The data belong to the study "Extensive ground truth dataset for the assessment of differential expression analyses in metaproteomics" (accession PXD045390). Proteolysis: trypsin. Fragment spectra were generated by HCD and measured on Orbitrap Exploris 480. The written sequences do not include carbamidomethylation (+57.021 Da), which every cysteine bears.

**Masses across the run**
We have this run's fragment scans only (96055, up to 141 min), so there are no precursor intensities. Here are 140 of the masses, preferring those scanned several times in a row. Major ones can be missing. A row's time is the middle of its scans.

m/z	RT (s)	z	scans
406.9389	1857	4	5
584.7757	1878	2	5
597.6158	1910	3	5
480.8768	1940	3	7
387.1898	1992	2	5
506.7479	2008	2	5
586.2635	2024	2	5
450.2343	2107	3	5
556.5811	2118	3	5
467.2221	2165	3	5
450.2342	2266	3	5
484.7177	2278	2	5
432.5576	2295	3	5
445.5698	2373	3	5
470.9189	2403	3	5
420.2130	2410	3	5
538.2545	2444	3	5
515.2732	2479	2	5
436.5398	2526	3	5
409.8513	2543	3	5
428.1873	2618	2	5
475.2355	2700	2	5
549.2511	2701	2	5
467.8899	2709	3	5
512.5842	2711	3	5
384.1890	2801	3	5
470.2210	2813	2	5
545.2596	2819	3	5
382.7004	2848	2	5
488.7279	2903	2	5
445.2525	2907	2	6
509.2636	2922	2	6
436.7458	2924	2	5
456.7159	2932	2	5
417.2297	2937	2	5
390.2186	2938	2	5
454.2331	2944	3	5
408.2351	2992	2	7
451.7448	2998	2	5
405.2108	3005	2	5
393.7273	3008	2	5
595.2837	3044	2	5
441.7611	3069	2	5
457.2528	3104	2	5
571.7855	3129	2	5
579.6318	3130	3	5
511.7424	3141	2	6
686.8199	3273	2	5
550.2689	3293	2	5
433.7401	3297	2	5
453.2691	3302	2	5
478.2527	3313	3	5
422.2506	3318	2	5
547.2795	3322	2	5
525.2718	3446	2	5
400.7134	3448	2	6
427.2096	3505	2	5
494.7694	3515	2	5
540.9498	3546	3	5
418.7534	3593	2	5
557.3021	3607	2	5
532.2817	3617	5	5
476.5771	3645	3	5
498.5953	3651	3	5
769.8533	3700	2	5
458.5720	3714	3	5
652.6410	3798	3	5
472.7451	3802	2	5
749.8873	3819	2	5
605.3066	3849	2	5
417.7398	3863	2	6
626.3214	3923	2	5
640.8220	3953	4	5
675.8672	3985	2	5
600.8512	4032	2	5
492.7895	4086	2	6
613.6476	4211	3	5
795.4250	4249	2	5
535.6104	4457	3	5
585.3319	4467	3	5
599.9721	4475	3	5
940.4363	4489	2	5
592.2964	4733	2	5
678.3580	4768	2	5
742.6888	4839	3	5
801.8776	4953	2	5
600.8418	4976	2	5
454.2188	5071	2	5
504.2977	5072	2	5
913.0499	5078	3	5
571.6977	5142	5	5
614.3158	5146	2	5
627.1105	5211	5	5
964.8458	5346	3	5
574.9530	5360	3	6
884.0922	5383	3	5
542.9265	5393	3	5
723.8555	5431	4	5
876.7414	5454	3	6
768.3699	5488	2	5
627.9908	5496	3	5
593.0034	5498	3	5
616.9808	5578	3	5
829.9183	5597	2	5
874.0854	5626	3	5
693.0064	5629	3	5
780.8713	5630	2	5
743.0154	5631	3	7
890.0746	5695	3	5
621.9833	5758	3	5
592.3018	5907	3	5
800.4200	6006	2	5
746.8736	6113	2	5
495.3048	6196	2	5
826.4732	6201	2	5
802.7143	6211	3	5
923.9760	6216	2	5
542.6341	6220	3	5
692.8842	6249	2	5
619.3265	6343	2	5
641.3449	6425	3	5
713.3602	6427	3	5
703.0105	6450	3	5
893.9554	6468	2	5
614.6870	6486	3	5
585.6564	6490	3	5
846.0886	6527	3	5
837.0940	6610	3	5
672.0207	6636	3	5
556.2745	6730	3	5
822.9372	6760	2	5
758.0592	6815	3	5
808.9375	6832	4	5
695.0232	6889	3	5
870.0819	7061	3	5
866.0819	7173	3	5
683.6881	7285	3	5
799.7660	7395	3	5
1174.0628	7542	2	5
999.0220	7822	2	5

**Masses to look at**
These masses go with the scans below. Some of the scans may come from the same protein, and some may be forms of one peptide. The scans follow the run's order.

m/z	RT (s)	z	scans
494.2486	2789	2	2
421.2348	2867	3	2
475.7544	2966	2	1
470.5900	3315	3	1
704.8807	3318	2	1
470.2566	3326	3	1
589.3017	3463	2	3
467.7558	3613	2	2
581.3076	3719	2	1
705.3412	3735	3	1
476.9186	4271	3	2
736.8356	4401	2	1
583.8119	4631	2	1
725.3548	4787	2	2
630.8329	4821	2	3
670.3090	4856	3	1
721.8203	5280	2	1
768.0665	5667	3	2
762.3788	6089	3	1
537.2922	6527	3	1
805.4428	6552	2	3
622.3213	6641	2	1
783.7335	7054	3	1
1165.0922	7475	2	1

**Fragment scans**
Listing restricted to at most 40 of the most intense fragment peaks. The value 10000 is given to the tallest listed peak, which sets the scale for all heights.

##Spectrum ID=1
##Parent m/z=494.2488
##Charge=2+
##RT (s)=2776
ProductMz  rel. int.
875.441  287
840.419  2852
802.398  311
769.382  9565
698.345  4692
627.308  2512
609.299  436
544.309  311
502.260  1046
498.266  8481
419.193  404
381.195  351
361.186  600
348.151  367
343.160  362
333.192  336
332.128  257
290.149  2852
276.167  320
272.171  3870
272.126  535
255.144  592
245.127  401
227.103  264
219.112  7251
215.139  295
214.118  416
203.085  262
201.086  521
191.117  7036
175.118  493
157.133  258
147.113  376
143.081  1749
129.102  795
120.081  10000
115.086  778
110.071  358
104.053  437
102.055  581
Best match: FAAAEPEPR
Probability correct: 99%
Competing matches: none in contention
Source protein: 3-mercaptopyruvate sulfurtransferase (sseA, Q1MHU0, Rhizobium johnstonii)
Fragment annotation:
Imm-E: 102.055
internal AA-28: 115.086
Imm-F: 120.081
internal AA: 143.081
y1: 175.118
a2: 191.117
internal AE: 201.086
internal AAA: 214.118
b2: 219.112
internal EP: 227.103
y2-17: 255.144
internal AAE: 272.126
y2: 272.171
b3: 290.149
a4: 333.192
internal AAAE: 343.160
b4: 361.186
y4: 498.266
y5-18: 609.299
y5: 627.308
y6: 698.345
y7: 769.382
y8: 840.419

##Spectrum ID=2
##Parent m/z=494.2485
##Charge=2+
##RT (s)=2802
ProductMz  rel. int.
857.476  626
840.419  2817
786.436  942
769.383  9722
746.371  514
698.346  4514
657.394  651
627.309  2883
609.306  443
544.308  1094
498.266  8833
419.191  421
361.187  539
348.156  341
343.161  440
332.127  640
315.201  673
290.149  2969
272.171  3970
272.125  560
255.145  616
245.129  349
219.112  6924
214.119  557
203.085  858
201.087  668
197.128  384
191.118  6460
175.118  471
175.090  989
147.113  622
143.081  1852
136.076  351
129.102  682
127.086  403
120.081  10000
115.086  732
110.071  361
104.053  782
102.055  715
Same precursor as scan 1 and at about the same time. Recurring here: that scan's b4, y1, y2, y4, y5, y6, y7 and y8.
Best match: FAAAEPEPR
Probability correct: 99%
Competing matches: none in contention
Source protein: 3-mercaptopyruvate sulfurtransferase (sseA, Q1MHU0, Rhizobium johnstonii)
Fragment annotation:
Imm-E: 102.055
internal AA-28: 115.086
Imm-F: 120.081
internal AA: 143.081
y1: 175.118
a2: 191.118
internal AE: 201.087
internal AAA: 214.119
b2: 219.112
y2-17: 255.145
internal AAE: 272.125
y2: 272.171
b3: 290.149
internal AAAE: 343.161
b4: 361.187
y4: 498.266
y5: 627.309
y6: 698.346
y7: 769.383
y8: 840.419

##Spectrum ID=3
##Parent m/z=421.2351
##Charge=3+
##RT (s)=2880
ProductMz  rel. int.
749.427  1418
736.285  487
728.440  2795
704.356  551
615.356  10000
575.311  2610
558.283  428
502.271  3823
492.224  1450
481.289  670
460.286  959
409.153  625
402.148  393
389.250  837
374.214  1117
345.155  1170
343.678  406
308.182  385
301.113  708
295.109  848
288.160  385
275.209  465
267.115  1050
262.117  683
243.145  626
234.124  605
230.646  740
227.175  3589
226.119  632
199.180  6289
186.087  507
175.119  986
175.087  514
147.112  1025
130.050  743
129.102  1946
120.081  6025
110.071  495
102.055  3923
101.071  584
Best match: TTGARISDTIAR
Probability correct: 35%
Competing matches: none in contention
Source protein: Uncharacterized protein (B5P46_16930, A0A4Q1TYB0, Rhizobium leguminosarum), if the peptide is right
Fragment annotation:
y1: 175.119
y4(2+): 230.646
y5(2+): 288.160
y4: 460.286
y5-17: 558.283
y5: 575.311

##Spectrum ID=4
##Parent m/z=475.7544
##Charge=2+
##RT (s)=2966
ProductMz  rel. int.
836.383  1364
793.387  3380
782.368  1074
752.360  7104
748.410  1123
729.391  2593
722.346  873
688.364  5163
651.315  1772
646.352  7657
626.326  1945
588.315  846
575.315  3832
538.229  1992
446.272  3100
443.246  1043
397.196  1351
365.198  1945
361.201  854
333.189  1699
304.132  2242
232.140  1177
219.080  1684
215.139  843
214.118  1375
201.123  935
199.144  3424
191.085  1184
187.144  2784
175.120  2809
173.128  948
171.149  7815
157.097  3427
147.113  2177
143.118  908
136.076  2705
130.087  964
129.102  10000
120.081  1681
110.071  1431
Best match: VVTLDTM[Oxidation]R
Probability correct: 99%
Competing matches: none in contention
Source protein: 3-mercaptopyruvate sulfurtransferase (sseA, Q1MHU0, Rhizobium johnstonii)
Fragment annotation:
a2: 171.149
y1: 175.120
b2: 199.144
y4: 538.229
y5: 651.315
y6-64: 688.364
y6: 752.360
Likely co-fragmented peptide: GVM[Oxidation]AELTGR [z=2] - b2 157.097, y2 232.140, b3 304.132, y3 333.189, y4 446.272, y5 575.315, y6 646.352, y7 793.387

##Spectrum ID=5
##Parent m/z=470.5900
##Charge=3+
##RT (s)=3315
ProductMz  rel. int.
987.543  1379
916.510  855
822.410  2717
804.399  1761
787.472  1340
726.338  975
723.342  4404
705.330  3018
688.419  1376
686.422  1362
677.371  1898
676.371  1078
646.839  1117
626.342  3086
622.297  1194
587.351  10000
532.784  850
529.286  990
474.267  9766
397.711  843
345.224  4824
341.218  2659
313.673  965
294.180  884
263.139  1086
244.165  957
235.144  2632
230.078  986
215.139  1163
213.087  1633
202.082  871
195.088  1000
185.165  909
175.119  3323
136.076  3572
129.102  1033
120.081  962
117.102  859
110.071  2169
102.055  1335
Best match: VQGHAETVLEAVR selected as M+1
Probability correct: 99%
Competing matches: none in contention
Source protein: thioredoxin-dependent peroxiredoxin (RL2591, Q1MG44, Rhizobium johnstonii)
Fragment annotation:
Imm-E: 102.055
Imm-H: 110.071
y1: 175.119
internal GH: 195.088
y5(2+): 294.180
y3: 345.224
y4: 474.267
y5: 587.351
b6: 622.297
y12-17(2+): 646.839
y6: 686.422
b7-18: 705.330
b7: 723.342
y7: 787.472
b8-18: 804.399
b8: 822.410
y8: 916.510
y9: 987.543

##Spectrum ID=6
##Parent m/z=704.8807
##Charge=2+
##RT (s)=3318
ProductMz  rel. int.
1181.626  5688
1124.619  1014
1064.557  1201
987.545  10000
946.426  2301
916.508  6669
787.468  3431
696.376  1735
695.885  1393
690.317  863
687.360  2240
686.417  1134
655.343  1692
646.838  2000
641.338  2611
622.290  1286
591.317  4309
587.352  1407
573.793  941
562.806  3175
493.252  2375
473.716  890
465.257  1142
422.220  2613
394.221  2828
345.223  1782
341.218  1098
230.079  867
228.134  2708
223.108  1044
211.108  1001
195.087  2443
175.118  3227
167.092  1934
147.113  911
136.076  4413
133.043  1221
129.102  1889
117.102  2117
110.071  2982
Best match: VQGHAETVLEAVR
Probability correct: 99%
Competing matches: none in contention
Source protein: thioredoxin-dependent peroxiredoxin (RL2591, Q1MG44, Rhizobium johnstonii)
Fragment annotation:
Imm-H: 110.071
internal GH-28: 167.092
y1: 175.118
internal GH: 195.087
b2-17: 211.108
b2: 228.134
y3: 345.223
a5: 465.257
b5: 493.252
y10(2+): 562.806
y5: 587.352
y11(2+): 591.317
b6: 622.290
y12-17(2+): 646.838
y12(2+): 655.343
y6: 686.417
y7: 787.468
y8: 916.508
y9: 987.545
y11: 1181.626

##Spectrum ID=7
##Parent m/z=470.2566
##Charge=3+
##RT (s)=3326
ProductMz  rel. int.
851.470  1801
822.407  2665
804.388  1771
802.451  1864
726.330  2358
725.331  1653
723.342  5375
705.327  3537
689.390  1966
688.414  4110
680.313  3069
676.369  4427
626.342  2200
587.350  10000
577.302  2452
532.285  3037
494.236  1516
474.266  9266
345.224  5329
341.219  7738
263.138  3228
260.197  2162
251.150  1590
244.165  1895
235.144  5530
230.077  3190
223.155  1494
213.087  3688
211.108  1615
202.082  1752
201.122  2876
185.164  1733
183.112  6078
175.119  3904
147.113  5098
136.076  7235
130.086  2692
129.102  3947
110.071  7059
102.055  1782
Same neutral mass as scan 6, in a different charge state and at about the same time. The peaks in common include that scan's y1, y3 and y5.
Best match: VQGHAETVLEAVR
Probability correct: 90%
Competing matches: none in contention
Source protein: thioredoxin-dependent peroxiredoxin (RL2591, Q1MG44, Rhizobium johnstonii)
Fragment annotation:
Imm-E: 102.055
Imm-H: 110.071
y1: 175.119
b2-17: 211.108
y3: 345.224
y4: 474.266
y5: 587.350
b7-18: 705.327
b7: 723.342
b8: 822.407

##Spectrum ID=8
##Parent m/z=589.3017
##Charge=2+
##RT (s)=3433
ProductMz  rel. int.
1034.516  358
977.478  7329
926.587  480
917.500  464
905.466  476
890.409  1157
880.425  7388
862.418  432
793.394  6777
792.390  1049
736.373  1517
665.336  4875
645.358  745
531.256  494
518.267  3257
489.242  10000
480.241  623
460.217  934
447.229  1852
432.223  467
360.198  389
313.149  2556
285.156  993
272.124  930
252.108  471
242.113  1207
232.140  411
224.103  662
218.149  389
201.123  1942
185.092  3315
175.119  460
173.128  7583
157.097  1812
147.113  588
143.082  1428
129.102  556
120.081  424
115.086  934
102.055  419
Best match: SLPSGAFASQGR
Probability correct: 99%
Competing matches: none in contention
Source protein: 3-mercaptopyruvate sulfurtransferase (sseA, Q1MHU0, Rhizobium johnstonii)
Fragment annotation:
Imm-F: 120.081
internal PS-28: 157.097
a2: 173.128
y1: 175.119
internal PS: 185.092
b2: 201.123
internal PSG-18: 224.103
y2: 232.140
internal PSG: 242.113
internal PSGA: 313.149
y3: 360.198
y4: 447.229
internal PSGAF: 460.217
y10-18(2+): 480.241
y10(2+): 489.242
y5: 518.267
internal PSGAFA: 531.256
y6: 665.336
y7: 736.373
y8: 793.394
y9-18: 862.418
y9: 880.425
y10: 977.478
Likely co-fragmented peptide: AAELM[Oxidation]QADLAK [z=2] - b2 143.082, y1 147.113, y2 218.149, b3 272.124, y6 645.358, y7 792.390, y9 1034.516

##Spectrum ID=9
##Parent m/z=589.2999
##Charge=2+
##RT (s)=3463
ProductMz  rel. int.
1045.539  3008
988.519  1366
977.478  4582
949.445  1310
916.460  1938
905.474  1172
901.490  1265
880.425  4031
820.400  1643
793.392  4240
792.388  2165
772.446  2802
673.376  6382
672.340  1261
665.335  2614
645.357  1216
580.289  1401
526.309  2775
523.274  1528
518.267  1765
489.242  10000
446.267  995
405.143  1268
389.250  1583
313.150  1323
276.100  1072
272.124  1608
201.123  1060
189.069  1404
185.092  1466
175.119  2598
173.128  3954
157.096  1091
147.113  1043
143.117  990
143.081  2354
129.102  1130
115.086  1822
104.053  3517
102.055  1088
The same precursor as scan 8 and at about the same time. Shared peaks include scan 8's b2, y1, y5, y6, y8, y9, y10 and y10(2+).
Best match: SLPSGAFASQGR
Probability correct: 95%
Competing matches: none in contention
Source protein: 3-mercaptopyruvate sulfurtransferase (sseA, Q1MHU0, Rhizobium johnstonii)
Fragment annotation:
internal PS-28: 157.096
a2: 173.128
y1: 175.119
internal PS: 185.092
b2: 201.123
internal PSGA: 313.150
y10(2+): 489.242
y5: 518.267
precursor-18(2+): 580.289
y6: 665.335
y8: 793.392
y9: 880.425
y10: 977.478
Likely co-fragmented peptide: MGSEVFHTLR [z=2] - b2 189.069, b3 276.100, y3 389.250, b4 405.143, y4 526.309, y5 673.376, y6 772.446, y7 901.490, y8 988.519, y9 1045.539

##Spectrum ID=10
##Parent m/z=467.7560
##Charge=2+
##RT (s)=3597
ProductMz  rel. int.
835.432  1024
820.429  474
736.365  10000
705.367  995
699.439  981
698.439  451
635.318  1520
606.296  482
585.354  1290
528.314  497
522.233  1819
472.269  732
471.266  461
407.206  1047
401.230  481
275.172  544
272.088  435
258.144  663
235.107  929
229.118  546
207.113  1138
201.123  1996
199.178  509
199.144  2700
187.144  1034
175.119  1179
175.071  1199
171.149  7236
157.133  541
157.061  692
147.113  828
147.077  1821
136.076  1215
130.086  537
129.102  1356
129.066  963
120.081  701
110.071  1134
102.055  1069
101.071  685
Compared with scan 4, this peptide measures about 16.00 Da lighter. Shared peaks include scan 4's b2 and y1. Shifted by that mass: that scan's y4 to 522.233, y5 to 635.318, y6 to 736.365.
Best match: VVTLDTMR
Probability correct: 99%
Competing matches: none in contention
Source protein: 3-mercaptopyruvate sulfurtransferase (sseA, Q1MHU0, Rhizobium johnstonii)
Fragment annotation:
a2: 171.149
y1: 175.119
b2: 199.144
internal VT: 201.123
internal LD: 229.118
y3: 407.206
y4: 522.233
y5: 635.318
y6: 736.365
y7: 835.432

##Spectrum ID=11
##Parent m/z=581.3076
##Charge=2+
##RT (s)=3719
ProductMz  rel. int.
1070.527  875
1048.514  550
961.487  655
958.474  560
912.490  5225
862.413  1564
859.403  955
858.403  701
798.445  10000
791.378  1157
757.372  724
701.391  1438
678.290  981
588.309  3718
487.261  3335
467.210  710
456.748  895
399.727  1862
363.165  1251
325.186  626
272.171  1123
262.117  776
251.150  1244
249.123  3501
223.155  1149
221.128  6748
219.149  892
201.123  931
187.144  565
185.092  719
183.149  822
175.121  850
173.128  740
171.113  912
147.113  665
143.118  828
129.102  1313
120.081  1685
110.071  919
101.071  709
Best match: LSVALASDEEK
Probability correct: 90%
Competing matches: none in contention
Source protein: thioredoxin-dependent peroxiredoxin (RL2591, Q1MG44, Rhizobium johnstonii)
Fragment annotation:
y1-18: 129.102
y1: 147.113
a2: 173.128
b2: 201.123
y6: 678.290
y7: 791.378
y8: 862.413
y9: 961.487
y10: 1048.514
Likely co-fragmented peptide: TFNPITPSQR [z=2] - b2 249.123, b3 363.165, y4 487.261, y5 588.309, y6 701.391, y7 798.445, y8 912.490

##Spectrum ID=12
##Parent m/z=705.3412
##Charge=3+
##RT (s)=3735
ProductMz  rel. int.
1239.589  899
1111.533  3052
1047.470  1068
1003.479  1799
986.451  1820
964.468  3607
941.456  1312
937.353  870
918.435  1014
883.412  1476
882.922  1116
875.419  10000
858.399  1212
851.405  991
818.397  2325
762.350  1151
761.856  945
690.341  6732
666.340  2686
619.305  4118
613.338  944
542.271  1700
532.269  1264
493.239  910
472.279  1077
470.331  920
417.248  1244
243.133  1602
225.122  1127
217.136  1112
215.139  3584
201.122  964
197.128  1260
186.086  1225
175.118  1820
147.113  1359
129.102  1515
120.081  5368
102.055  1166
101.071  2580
Best match: none found

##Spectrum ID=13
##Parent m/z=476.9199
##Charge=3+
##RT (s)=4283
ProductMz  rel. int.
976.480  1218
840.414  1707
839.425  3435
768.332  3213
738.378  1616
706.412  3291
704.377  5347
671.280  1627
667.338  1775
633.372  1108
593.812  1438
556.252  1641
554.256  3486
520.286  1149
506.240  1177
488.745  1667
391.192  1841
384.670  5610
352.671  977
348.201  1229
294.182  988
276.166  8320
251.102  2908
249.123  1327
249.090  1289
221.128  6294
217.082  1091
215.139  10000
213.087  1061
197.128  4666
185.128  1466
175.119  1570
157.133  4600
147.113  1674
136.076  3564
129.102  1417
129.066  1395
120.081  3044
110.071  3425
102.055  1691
Best match: EIPLHTALYDTR
Probability correct: 99%
Competing matches: none in contention
Source protein: 3-oxo-tetronate 4-phosphate decarboxylase (pRL120619, Q1M3J5, Rhizobium johnstonii)
Fragment annotation:
a1: 102.055
Imm-H: 110.071
Imm-Y: 136.076
internal AL-28: 157.133
y1: 175.119
internal AL: 185.128
a2: 215.139
internal DT: 217.082
y2: 276.166
internal PLH: 348.201
y3: 391.192
y8(2+): 488.745
internal PLHTA: 520.286
y4: 554.256
y10(2+): 593.812
internal PLHTAL: 633.372
y5: 667.338
y6: 738.378
y7: 839.425
y8: 976.480

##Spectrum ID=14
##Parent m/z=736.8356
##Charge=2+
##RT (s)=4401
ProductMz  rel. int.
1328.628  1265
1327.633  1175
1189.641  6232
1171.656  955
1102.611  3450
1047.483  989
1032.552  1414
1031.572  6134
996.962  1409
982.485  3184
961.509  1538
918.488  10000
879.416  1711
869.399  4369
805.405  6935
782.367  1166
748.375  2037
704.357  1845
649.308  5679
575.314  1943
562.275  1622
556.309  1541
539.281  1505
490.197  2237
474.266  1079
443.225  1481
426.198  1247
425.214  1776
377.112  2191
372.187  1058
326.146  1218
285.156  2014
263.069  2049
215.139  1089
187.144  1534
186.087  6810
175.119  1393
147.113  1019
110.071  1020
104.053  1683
Best match: no peptide assigned
Several fragments fit a peptide of similar m/z: ANVSAIITETGAAGAK [z=2] - y1 147.113, b2 186.087, b3 285.156, b4 372.187, b5 443.225, y6 474.266, b6 556.309, y7 575.314, y8 704.357, y9 805.405, y10 918.488, y11 1031.572, y12 1102.611, y13 1189.641

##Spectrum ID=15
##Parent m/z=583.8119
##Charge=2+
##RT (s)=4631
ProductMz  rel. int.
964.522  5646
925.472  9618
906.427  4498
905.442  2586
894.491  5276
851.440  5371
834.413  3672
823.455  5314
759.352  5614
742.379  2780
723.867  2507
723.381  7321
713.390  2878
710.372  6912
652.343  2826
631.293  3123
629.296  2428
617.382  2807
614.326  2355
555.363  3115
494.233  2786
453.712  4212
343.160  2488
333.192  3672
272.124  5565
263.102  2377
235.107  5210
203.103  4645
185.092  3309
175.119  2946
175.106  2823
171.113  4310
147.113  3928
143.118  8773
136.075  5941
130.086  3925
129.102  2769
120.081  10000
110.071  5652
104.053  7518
Best match: TTLQAYGVWK
Probability correct: 99%
Competing matches: none in contention
Source protein: thioredoxin-dependent peroxiredoxin (RL2591, Q1MG44, Rhizobium johnstonii)
Fragment annotation:
y1-18: 129.102
y1-17: 130.086
Imm-Y: 136.075
y1: 147.113
a2: 175.106
b2-18: 185.092
b2: 203.103
y2: 333.192
y5: 652.343
y6: 723.381
y7-17: 834.413
y7: 851.440
y8: 964.522
Likely co-fragmented peptide: GDVALAEYSLK [z=2] - b3 272.124, b4 343.160, y6 710.372, y7 823.455, y8 894.491

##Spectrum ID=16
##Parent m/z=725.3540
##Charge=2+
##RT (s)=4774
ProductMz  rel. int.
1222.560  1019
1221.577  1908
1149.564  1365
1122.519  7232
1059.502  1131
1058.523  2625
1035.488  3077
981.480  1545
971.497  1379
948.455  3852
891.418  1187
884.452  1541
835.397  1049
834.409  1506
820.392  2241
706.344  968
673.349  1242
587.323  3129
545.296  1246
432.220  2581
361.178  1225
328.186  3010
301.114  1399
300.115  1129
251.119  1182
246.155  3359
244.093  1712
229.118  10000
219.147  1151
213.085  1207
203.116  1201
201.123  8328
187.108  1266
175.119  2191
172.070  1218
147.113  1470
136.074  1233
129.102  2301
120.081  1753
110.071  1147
Best match: DIVSSGAM[Oxidation]QIADAR
Probability correct: 99%
Competing matches: none in contention
Source protein: 3-mercaptopyruvate sulfurtransferase (sseA, Q1MHU0, Rhizobium johnstonii)
Fragment annotation:
y1: 175.119
internal VS: 187.108
a2: 201.123
b2: 229.118
y2: 246.155
b3: 328.186
y3: 361.178
y4: 432.220
y7: 820.392
y9-64: 884.452
y9: 948.455
y10: 1035.488
y11-64: 1058.523
y11: 1122.519
y12: 1221.577

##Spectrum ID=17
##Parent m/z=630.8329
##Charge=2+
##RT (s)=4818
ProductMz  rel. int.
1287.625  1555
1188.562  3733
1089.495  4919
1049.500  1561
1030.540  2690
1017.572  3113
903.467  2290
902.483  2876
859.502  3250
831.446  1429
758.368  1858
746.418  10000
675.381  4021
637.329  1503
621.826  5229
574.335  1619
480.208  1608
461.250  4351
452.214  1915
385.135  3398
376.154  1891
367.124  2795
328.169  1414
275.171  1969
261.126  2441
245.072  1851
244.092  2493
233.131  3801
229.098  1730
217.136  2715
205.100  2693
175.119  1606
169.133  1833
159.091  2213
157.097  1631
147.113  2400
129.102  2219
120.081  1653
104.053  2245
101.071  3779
Best match: QDGTIATIWQK
Probability correct: 99%
Competing matches: none in contention
Source protein: thioredoxin-dependent peroxiredoxin (RL2591, Q1MG44, Rhizobium johnstonii)
Fragment annotation:
a1: 101.071
y1-18: 129.102
y1: 147.113
Imm-W: 159.091
b2: 244.092
y2: 275.171
b4-17: 385.135
y3: 461.250
y4: 574.335
precursor-18(2+): 621.826
y5: 675.381
y6: 746.418
y7: 859.502
y9: 1017.572
Likely co-fragmented peptide: M[Oxidation]LDPMVVGEEHYEVAR [z=3] - y1 175.119, b2 261.126, b3 376.154, y5 637.329, y9 1089.495, y10 1188.562, y11 1287.625

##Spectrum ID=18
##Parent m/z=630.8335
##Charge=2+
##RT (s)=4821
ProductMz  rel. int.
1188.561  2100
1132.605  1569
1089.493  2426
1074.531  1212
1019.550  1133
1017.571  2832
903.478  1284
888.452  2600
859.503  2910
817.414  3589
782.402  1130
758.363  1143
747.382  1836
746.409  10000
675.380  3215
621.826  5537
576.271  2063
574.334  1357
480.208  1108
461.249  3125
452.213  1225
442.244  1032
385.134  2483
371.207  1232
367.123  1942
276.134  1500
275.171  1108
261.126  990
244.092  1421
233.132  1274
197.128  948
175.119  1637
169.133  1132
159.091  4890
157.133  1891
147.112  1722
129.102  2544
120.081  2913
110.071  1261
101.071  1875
The same precursor as scan 17 and at about the same time. Recurring here: scan 17's b2, y1, y2, y3, y4, y5, y7 and y9.
Best match: QDGTIATIWQK
Probability correct: 99%
Competing matches: none in contention
Source protein: thioredoxin-dependent peroxiredoxin (RL2591, Q1MG44, Rhizobium johnstonii)
Fragment annotation:
a1: 101.071
y1-18: 129.102
y1: 147.112
Imm-W: 159.091
b2: 244.092
y2: 275.171
b4-17: 385.134
y3: 461.249
y4: 574.334
precursor-18(2+): 621.826
y5: 675.380
b8-18: 782.402
y7: 859.503
y9: 1017.571
y10: 1132.605
Likely co-fragmented peptide: AIWAAGIASAGDR [z=2] - y1 175.119, b3 371.207, b4 442.244, y6 576.271, y9 817.414, y10 888.452, y11 1074.531

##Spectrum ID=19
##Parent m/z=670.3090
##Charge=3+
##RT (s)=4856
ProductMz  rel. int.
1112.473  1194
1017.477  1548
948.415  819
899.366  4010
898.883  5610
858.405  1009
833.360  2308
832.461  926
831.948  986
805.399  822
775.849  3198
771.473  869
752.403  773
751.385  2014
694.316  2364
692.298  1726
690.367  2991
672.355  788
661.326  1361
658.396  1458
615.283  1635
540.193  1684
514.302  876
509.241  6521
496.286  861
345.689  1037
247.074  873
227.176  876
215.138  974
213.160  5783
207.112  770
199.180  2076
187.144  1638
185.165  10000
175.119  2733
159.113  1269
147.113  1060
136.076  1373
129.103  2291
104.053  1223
Best match: IVMDYGTPDPDDPDRFR
Probability correct: 99%
Competing matches: none in contention
Source protein: Activator of Hsp90 ATPase homologue 1/2-like C-terminal domain-containing protein (RL1218, Q1MJZ6, Rhizobium johnstonii)
Fragment annotation:
Imm-M: 104.053
Imm-Y: 136.076
y1: 175.119
a2: 185.165
b2: 213.160
internal MD: 247.074
y5(2+): 345.689
y8(2+): 509.241
internal PDPDD: 540.193
y10(2+): 615.283
y5-18: 672.355
y5: 690.367
y12(2+): 694.316
y13(2+): 775.849
y6: 805.399
y14(2+): 833.360
y15(2+): 898.883
y16(2+): 948.415
y8: 1017.477

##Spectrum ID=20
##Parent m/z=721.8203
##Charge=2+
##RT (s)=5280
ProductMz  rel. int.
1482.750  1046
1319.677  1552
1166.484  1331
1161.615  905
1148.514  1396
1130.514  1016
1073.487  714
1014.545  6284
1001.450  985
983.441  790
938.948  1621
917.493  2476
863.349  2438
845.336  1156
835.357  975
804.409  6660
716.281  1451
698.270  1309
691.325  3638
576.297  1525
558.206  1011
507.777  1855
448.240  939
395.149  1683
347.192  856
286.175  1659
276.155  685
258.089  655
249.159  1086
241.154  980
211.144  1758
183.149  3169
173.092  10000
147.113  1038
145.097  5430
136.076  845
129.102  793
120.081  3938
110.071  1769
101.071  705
Best match: LYDGSWSEWGSR
Probability correct: 60%
Competing matches: YMSMSALGYYEK (prob. 15%)
Source protein: 3-mercaptopyruvate sulfurtransferase (sseA, Q1MHU0, Rhizobium johnstonii), if the peptide is right
Fragment annotation, assuming the first:
Imm-Y: 136.076
a2: 249.159
y10: 1166.484
Likely co-fragmented peptide: TAIPCHYGTFPIIDQTAEK [z=3] - y1 147.113, b2 173.092, y2 276.155, b3 286.175, y3 347.192, y4 448.240, y5 576.297, y6 691.325, y7 804.409, y8 917.493, b9 1001.450, y9 1014.545, b10 1148.514, y10 1161.615, y12 1319.677, y13 1482.750

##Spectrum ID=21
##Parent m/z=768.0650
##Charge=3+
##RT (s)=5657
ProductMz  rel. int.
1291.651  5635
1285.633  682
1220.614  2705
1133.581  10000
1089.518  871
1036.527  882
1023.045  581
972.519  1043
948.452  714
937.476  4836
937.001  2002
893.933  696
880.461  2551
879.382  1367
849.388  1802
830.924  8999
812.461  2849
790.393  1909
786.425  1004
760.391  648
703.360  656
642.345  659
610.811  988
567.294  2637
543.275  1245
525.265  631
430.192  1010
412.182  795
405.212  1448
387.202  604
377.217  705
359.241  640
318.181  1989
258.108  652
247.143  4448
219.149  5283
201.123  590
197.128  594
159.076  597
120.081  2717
Best match: AGETALVPYYRPGDPAVADAIR
Probability correct: 90%
Competing matches: none in contention
Source protein: 3-oxo-tetronate 4-phosphate decarboxylase (pRL120619, Q1M3J5, Rhizobium johnstonii)
Fragment annotation:
b3: 258.108
y3: 359.241
b5-18: 412.182
b5: 430.192
b6-18: 525.265
b6: 543.275
b7: 642.345
y8: 812.461
y15(2+): 830.924
y16(2+): 880.461
y17(2+): 937.001
y18(2+): 972.519
y19(2+): 1023.045
Likely co-fragmented peptide: VTGFLGSDNKPVPIPDYEAER [z=3] - b2 201.123, b4 405.212, y7 879.382, y9 1089.518, y11 1285.633

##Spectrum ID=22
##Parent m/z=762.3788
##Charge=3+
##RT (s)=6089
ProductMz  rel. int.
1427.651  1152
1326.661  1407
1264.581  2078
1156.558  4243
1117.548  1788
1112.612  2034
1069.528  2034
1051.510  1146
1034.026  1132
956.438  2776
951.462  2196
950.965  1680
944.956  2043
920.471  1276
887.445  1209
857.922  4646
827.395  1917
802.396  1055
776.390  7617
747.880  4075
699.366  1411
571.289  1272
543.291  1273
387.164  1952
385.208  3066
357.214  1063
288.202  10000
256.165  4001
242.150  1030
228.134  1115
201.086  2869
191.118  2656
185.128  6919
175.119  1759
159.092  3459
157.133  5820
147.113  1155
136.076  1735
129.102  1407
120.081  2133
Best match: ALAEWYGPAGLSIESHEADIR
Probability correct: 99%
Competing matches: none in contention
Source protein: Activator of Hsp90 ATPase homologue 1/2-like C-terminal domain-containing protein (RL1218, Q1MJZ6, Rhizobium johnstonii)
Fragment annotation:
Imm-Y: 136.076
a2: 157.133
Imm-W: 159.092
y1: 175.119
b2: 185.128
internal AE: 201.086
internal AGL: 242.150
b3: 256.165
y2: 288.202
a4: 357.214
b4: 385.208
internal AEW: 387.164
a5: 543.291
b5: 571.289
y14(2+): 747.880
y15(2+): 776.390
y7: 827.395
y16(2+): 857.922
y17(2+): 950.965
y17(2+) iso1: 951.462
y8: 956.438
y9-18: 1051.510
y9: 1069.528
y10: 1156.558
y12: 1326.661

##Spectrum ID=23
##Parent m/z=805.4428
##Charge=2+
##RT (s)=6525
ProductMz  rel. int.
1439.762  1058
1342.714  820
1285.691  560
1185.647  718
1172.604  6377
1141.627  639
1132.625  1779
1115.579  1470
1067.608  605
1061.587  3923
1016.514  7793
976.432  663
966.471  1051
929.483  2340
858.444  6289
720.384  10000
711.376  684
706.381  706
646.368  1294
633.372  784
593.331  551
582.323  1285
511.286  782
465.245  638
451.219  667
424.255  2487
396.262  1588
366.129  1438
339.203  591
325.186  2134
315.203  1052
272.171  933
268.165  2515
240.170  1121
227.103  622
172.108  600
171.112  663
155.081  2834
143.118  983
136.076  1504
Best match: AVPGIGVSAPDFNLPR
Probability correct: 99%
Competing matches: none in contention
Source protein: thioredoxin-dependent peroxiredoxin (RL2591, Q1MG44, Rhizobium johnstonii)
Fragment annotation:
a2: 143.118
internal PG: 155.081
b2: 171.112
a3: 240.170
b3: 268.165
y2: 272.171
b4: 325.186
internal PGIGV: 424.255
y8(2+): 465.245
internal PGIGVS: 511.286
y5: 646.368
y14-18(2+): 711.376
y14(2+): 720.384
y7: 858.444
y8: 929.483
y9: 1016.514
y10: 1115.579
y11: 1172.604
y12: 1285.691
y13: 1342.714
y14: 1439.762

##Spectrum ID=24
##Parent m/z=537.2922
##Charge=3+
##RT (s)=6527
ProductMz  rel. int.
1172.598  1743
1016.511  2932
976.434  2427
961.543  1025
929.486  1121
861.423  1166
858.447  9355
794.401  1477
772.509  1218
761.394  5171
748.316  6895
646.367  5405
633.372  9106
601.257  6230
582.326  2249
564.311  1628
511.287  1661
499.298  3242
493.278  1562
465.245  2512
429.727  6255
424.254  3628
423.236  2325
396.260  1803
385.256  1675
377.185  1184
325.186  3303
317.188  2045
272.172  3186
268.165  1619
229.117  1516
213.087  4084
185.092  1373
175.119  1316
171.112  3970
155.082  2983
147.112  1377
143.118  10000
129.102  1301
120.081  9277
The same neutral mass as scan 23, in a different charge state and at about the same time. Recurring here: that scan's b4, y2, y5, y7, y8, y8(2+), y9 and y11.
Best match: AVPGIGVSAPDFNLPR
Probability correct: 99%
Competing matches: none in contention
Source protein: thioredoxin-dependent peroxiredoxin (RL2591, Q1MG44, Rhizobium johnstonii)
Fragment annotation:
Imm-F: 120.081
a2: 143.118
internal PG: 155.082
b2: 171.112
y1: 175.119
internal PD-28: 185.092
internal PD: 213.087
b3: 268.165
y2: 272.172
b4: 325.186
y3: 385.256
internal PGIGV: 424.254
y7(2+): 429.727
y8(2+): 465.245
y4: 499.298
internal PGIGVS: 511.287
y5: 646.367
y6: 761.394
y7: 858.447
y8: 929.486
y9: 1016.511
y11: 1172.598

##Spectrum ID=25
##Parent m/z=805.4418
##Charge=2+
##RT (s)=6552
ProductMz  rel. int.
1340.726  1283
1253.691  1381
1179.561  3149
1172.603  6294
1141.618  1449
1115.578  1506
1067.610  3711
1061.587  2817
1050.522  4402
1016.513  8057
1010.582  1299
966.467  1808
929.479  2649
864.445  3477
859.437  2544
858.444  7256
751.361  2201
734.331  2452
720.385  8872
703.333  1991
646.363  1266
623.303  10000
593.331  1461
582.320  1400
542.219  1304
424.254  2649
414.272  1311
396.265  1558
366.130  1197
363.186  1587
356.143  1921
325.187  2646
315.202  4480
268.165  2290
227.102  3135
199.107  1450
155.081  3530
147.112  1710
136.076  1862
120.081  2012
Same precursor as scan 23 and at about the same time. Recurring here: that scan's b4, y5, y7, y8, y9, y10, y11 and y14(2+).
Best match: AVPGIGVSAPDFNLPR
Probability correct: 99%
Competing matches: none in contention
Source protein: thioredoxin-dependent peroxiredoxin (RL2591, Q1MG44, Rhizobium johnstonii)
Fragment annotation:
Imm-F: 120.081
b3: 268.165
b4: 325.187
internal PGIGV: 424.254
y5: 646.363
y14(2+): 720.385
y7: 858.444
y8: 929.479
y9: 1016.513
y10: 1115.578
y11: 1172.603
Likely co-fragmented peptide: FGPEEWLQPYTDK [z=2] - y1 147.112, y3 363.186, y5 623.303, y6 751.361, y7 864.445, y8 1050.522, y9 1179.561

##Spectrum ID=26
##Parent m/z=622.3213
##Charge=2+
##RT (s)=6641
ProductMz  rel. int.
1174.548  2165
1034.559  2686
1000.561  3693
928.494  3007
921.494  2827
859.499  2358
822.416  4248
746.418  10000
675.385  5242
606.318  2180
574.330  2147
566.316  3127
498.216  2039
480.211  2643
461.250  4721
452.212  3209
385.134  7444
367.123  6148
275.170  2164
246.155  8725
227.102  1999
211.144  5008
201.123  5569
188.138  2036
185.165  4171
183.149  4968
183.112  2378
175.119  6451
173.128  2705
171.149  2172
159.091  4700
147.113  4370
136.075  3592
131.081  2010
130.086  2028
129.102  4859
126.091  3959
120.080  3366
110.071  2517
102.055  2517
Compared with scan 17, this peptide measures about 17.02 Da lighter. Recurring here: scan 17's y1, y2, y3, y4, y5, y6 and y7.
Best match: [Gln->pyro-Glu]-QDGTIATIWQK
Probability correct: 99%
Competing matches: none in contention
Source protein: thioredoxin-dependent peroxiredoxin (RL2591, Q1MG44, Rhizobium johnstonii)
Fragment annotation:
y1-18: 129.102
y1-17: 130.086
y1: 147.113
Imm-W: 159.091
y2: 275.170
b4-18: 367.123
b4: 385.134
y3: 461.250
b5-18: 480.211
b5: 498.216
y4: 574.330
y5: 675.385
y6: 746.418
y7: 859.499

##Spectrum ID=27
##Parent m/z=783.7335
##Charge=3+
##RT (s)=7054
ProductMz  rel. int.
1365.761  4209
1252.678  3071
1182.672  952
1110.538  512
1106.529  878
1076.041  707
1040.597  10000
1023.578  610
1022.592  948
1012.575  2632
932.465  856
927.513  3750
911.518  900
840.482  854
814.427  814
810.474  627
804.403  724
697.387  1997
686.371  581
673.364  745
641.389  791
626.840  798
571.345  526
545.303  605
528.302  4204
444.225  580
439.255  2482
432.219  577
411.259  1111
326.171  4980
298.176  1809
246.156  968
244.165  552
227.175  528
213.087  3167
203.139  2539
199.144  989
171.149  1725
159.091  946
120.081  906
Best match: VVTLDTMRDIVSSGAMQIADAR
Probability correct: 90%
Competing matches: none in contention
Source protein: 3-mercaptopyruvate sulfurtransferase (sseA, Q1MHU0, Rhizobium johnstonii)
Fragment annotation:
a2: 171.149
b2: 199.144
y2: 246.156
y4: 432.219
b5: 528.302
y5: 545.303
y6: 673.364
y7: 804.403
y9: 932.465
y20(2+): 1076.041
y11: 1106.529

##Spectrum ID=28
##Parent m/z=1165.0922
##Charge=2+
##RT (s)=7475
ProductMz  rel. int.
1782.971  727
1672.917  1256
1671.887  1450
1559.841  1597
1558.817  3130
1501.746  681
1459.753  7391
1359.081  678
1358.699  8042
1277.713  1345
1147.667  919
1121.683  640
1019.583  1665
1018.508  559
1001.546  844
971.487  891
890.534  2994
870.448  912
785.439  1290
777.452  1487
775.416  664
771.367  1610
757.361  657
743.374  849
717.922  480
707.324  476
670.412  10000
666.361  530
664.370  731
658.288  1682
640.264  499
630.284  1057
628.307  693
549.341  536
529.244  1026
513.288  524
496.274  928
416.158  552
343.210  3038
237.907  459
Best match: LEDGGWLVTPTNASLGFLDPAR
Probability correct: 90%
Competing matches: none in contention
Source protein: 3-oxo-tetronate 4-phosphate decarboxylase (pRL120619, Q1M3J5, Rhizobium johnstonii)
Fragment annotation:
y3: 343.210
internal DGGW: 416.158
b6-18: 640.264
b6: 658.288
a7: 743.374
b7: 771.367
y7: 775.416
b8: 870.448
b9: 971.487
y13: 1358.699
y14: 1459.753
y15: 1558.817
y16: 1671.887

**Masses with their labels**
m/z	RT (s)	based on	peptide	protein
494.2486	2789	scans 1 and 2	FAAAEPEPR	sseA
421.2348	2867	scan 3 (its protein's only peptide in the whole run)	TTGARISDTIAR (only a guess)	Uncharacterized protein (A0A4Q1TYB0), if the peptide is right (rests on one peptide)
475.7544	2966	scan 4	VVTLDTM[Oxidation]R	sseA
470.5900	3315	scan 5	VQGHAETVLEAVR selected as M+1	thioredoxin-dependent peroxiredoxin (Q1MG44)
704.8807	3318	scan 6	VQGHAETVLEAVR	thioredoxin-dependent peroxiredoxin (Q1MG44)
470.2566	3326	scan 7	VQGHAETVLEAVR	thioredoxin-dependent peroxiredoxin (Q1MG44)
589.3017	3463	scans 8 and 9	SLPSGAFASQGR	sseA
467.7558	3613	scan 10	VVTLDTMR	sseA
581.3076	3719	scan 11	LSVALASDEEK	thioredoxin-dependent peroxiredoxin (Q1MG44)
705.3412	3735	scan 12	unlabelled	-
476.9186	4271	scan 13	EIPLHTALYDTR	3-oxo-tetronate 4-phosphate decarboxylase (Q1M3J5)
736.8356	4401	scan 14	unlabelled	-
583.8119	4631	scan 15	TTLQAYGVWK	thioredoxin-dependent peroxiredoxin (Q1MG44)
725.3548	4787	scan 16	DIVSSGAM[Oxidation]QIADAR	sseA
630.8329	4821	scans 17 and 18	QDGTIATIWQK	thioredoxin-dependent peroxiredoxin (Q1MG44)
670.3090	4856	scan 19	IVMDYGTPDPDDPDRFR	Activator of Hsp90 ATPase homologue 1/2-like C-terminal domain-containing protein (Q1MJZ6)
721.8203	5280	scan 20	LYDGSWSEWGSR (uncertain)	sseA, if the peptide is right
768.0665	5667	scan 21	AGETALVPYYRPGDPAVADAIR	3-oxo-tetronate 4-phosphate decarboxylase (Q1M3J5)
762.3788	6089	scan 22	ALAEWYGPAGLSIESHEADIR	Activator of Hsp90 ATPase homologue 1/2-like C-terminal domain-containing protein (Q1MJZ6)
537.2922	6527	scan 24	AVPGIGVSAPDFNLPR	thioredoxin-dependent peroxiredoxin (Q1MG44)
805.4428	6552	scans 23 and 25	AVPGIGVSAPDFNLPR	thioredoxin-dependent peroxiredoxin (Q1MG44)
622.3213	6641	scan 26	[Gln->pyro-Glu]-QDGTIATIWQK	thioredoxin-dependent peroxiredoxin (Q1MG44)
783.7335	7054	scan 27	VVTLDTMRDIVSSGAMQIADAR	sseA
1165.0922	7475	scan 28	LEDGGWLVTPTNASLGFLDPAR	3-oxo-tetronate 4-phosphate decarboxylase (Q1M3J5)

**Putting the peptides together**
- Scans 1, 2, 4, 8, 9, 10, 16 and 27: 5 peptides of 3-mercaptopyruvate sulfurtransferase (sseA, Q1MHU0, Rhizobium johnstonii). These scans cover residues 156-177, 182-190 and 203-214 of its 289 residues. Scan 20 may belong here too.
- Scans 5, 6, 7, 11, 15, 17, 18, 23, 24, 25 and 26: 5 peptides of thioredoxin-dependent peroxiredoxin (RL2591, Q1MG44, Rhizobium johnstonii). These scans cover residues 2-17, 87-107, 128-138 and 141-153 of its 157 residues.
- Scans 13, 21 and 28: 3 peptides of 3-oxo-tetronate 4-phosphate decarboxylase (pRL120619, Q1M3J5, Rhizobium johnstonii). These scans cover residues 34-55, 74-85 and 125-146 of its 224 residues.
- Scans 19 and 22: 2 peptides of Activator of Hsp90 ATPase homologue 1/2-like C-terminal domain-containing protein (RL1218, Q1MJZ6, Rhizobium johnstonii). These scans cover residues 39-59 and 94-110 of its 162 residues.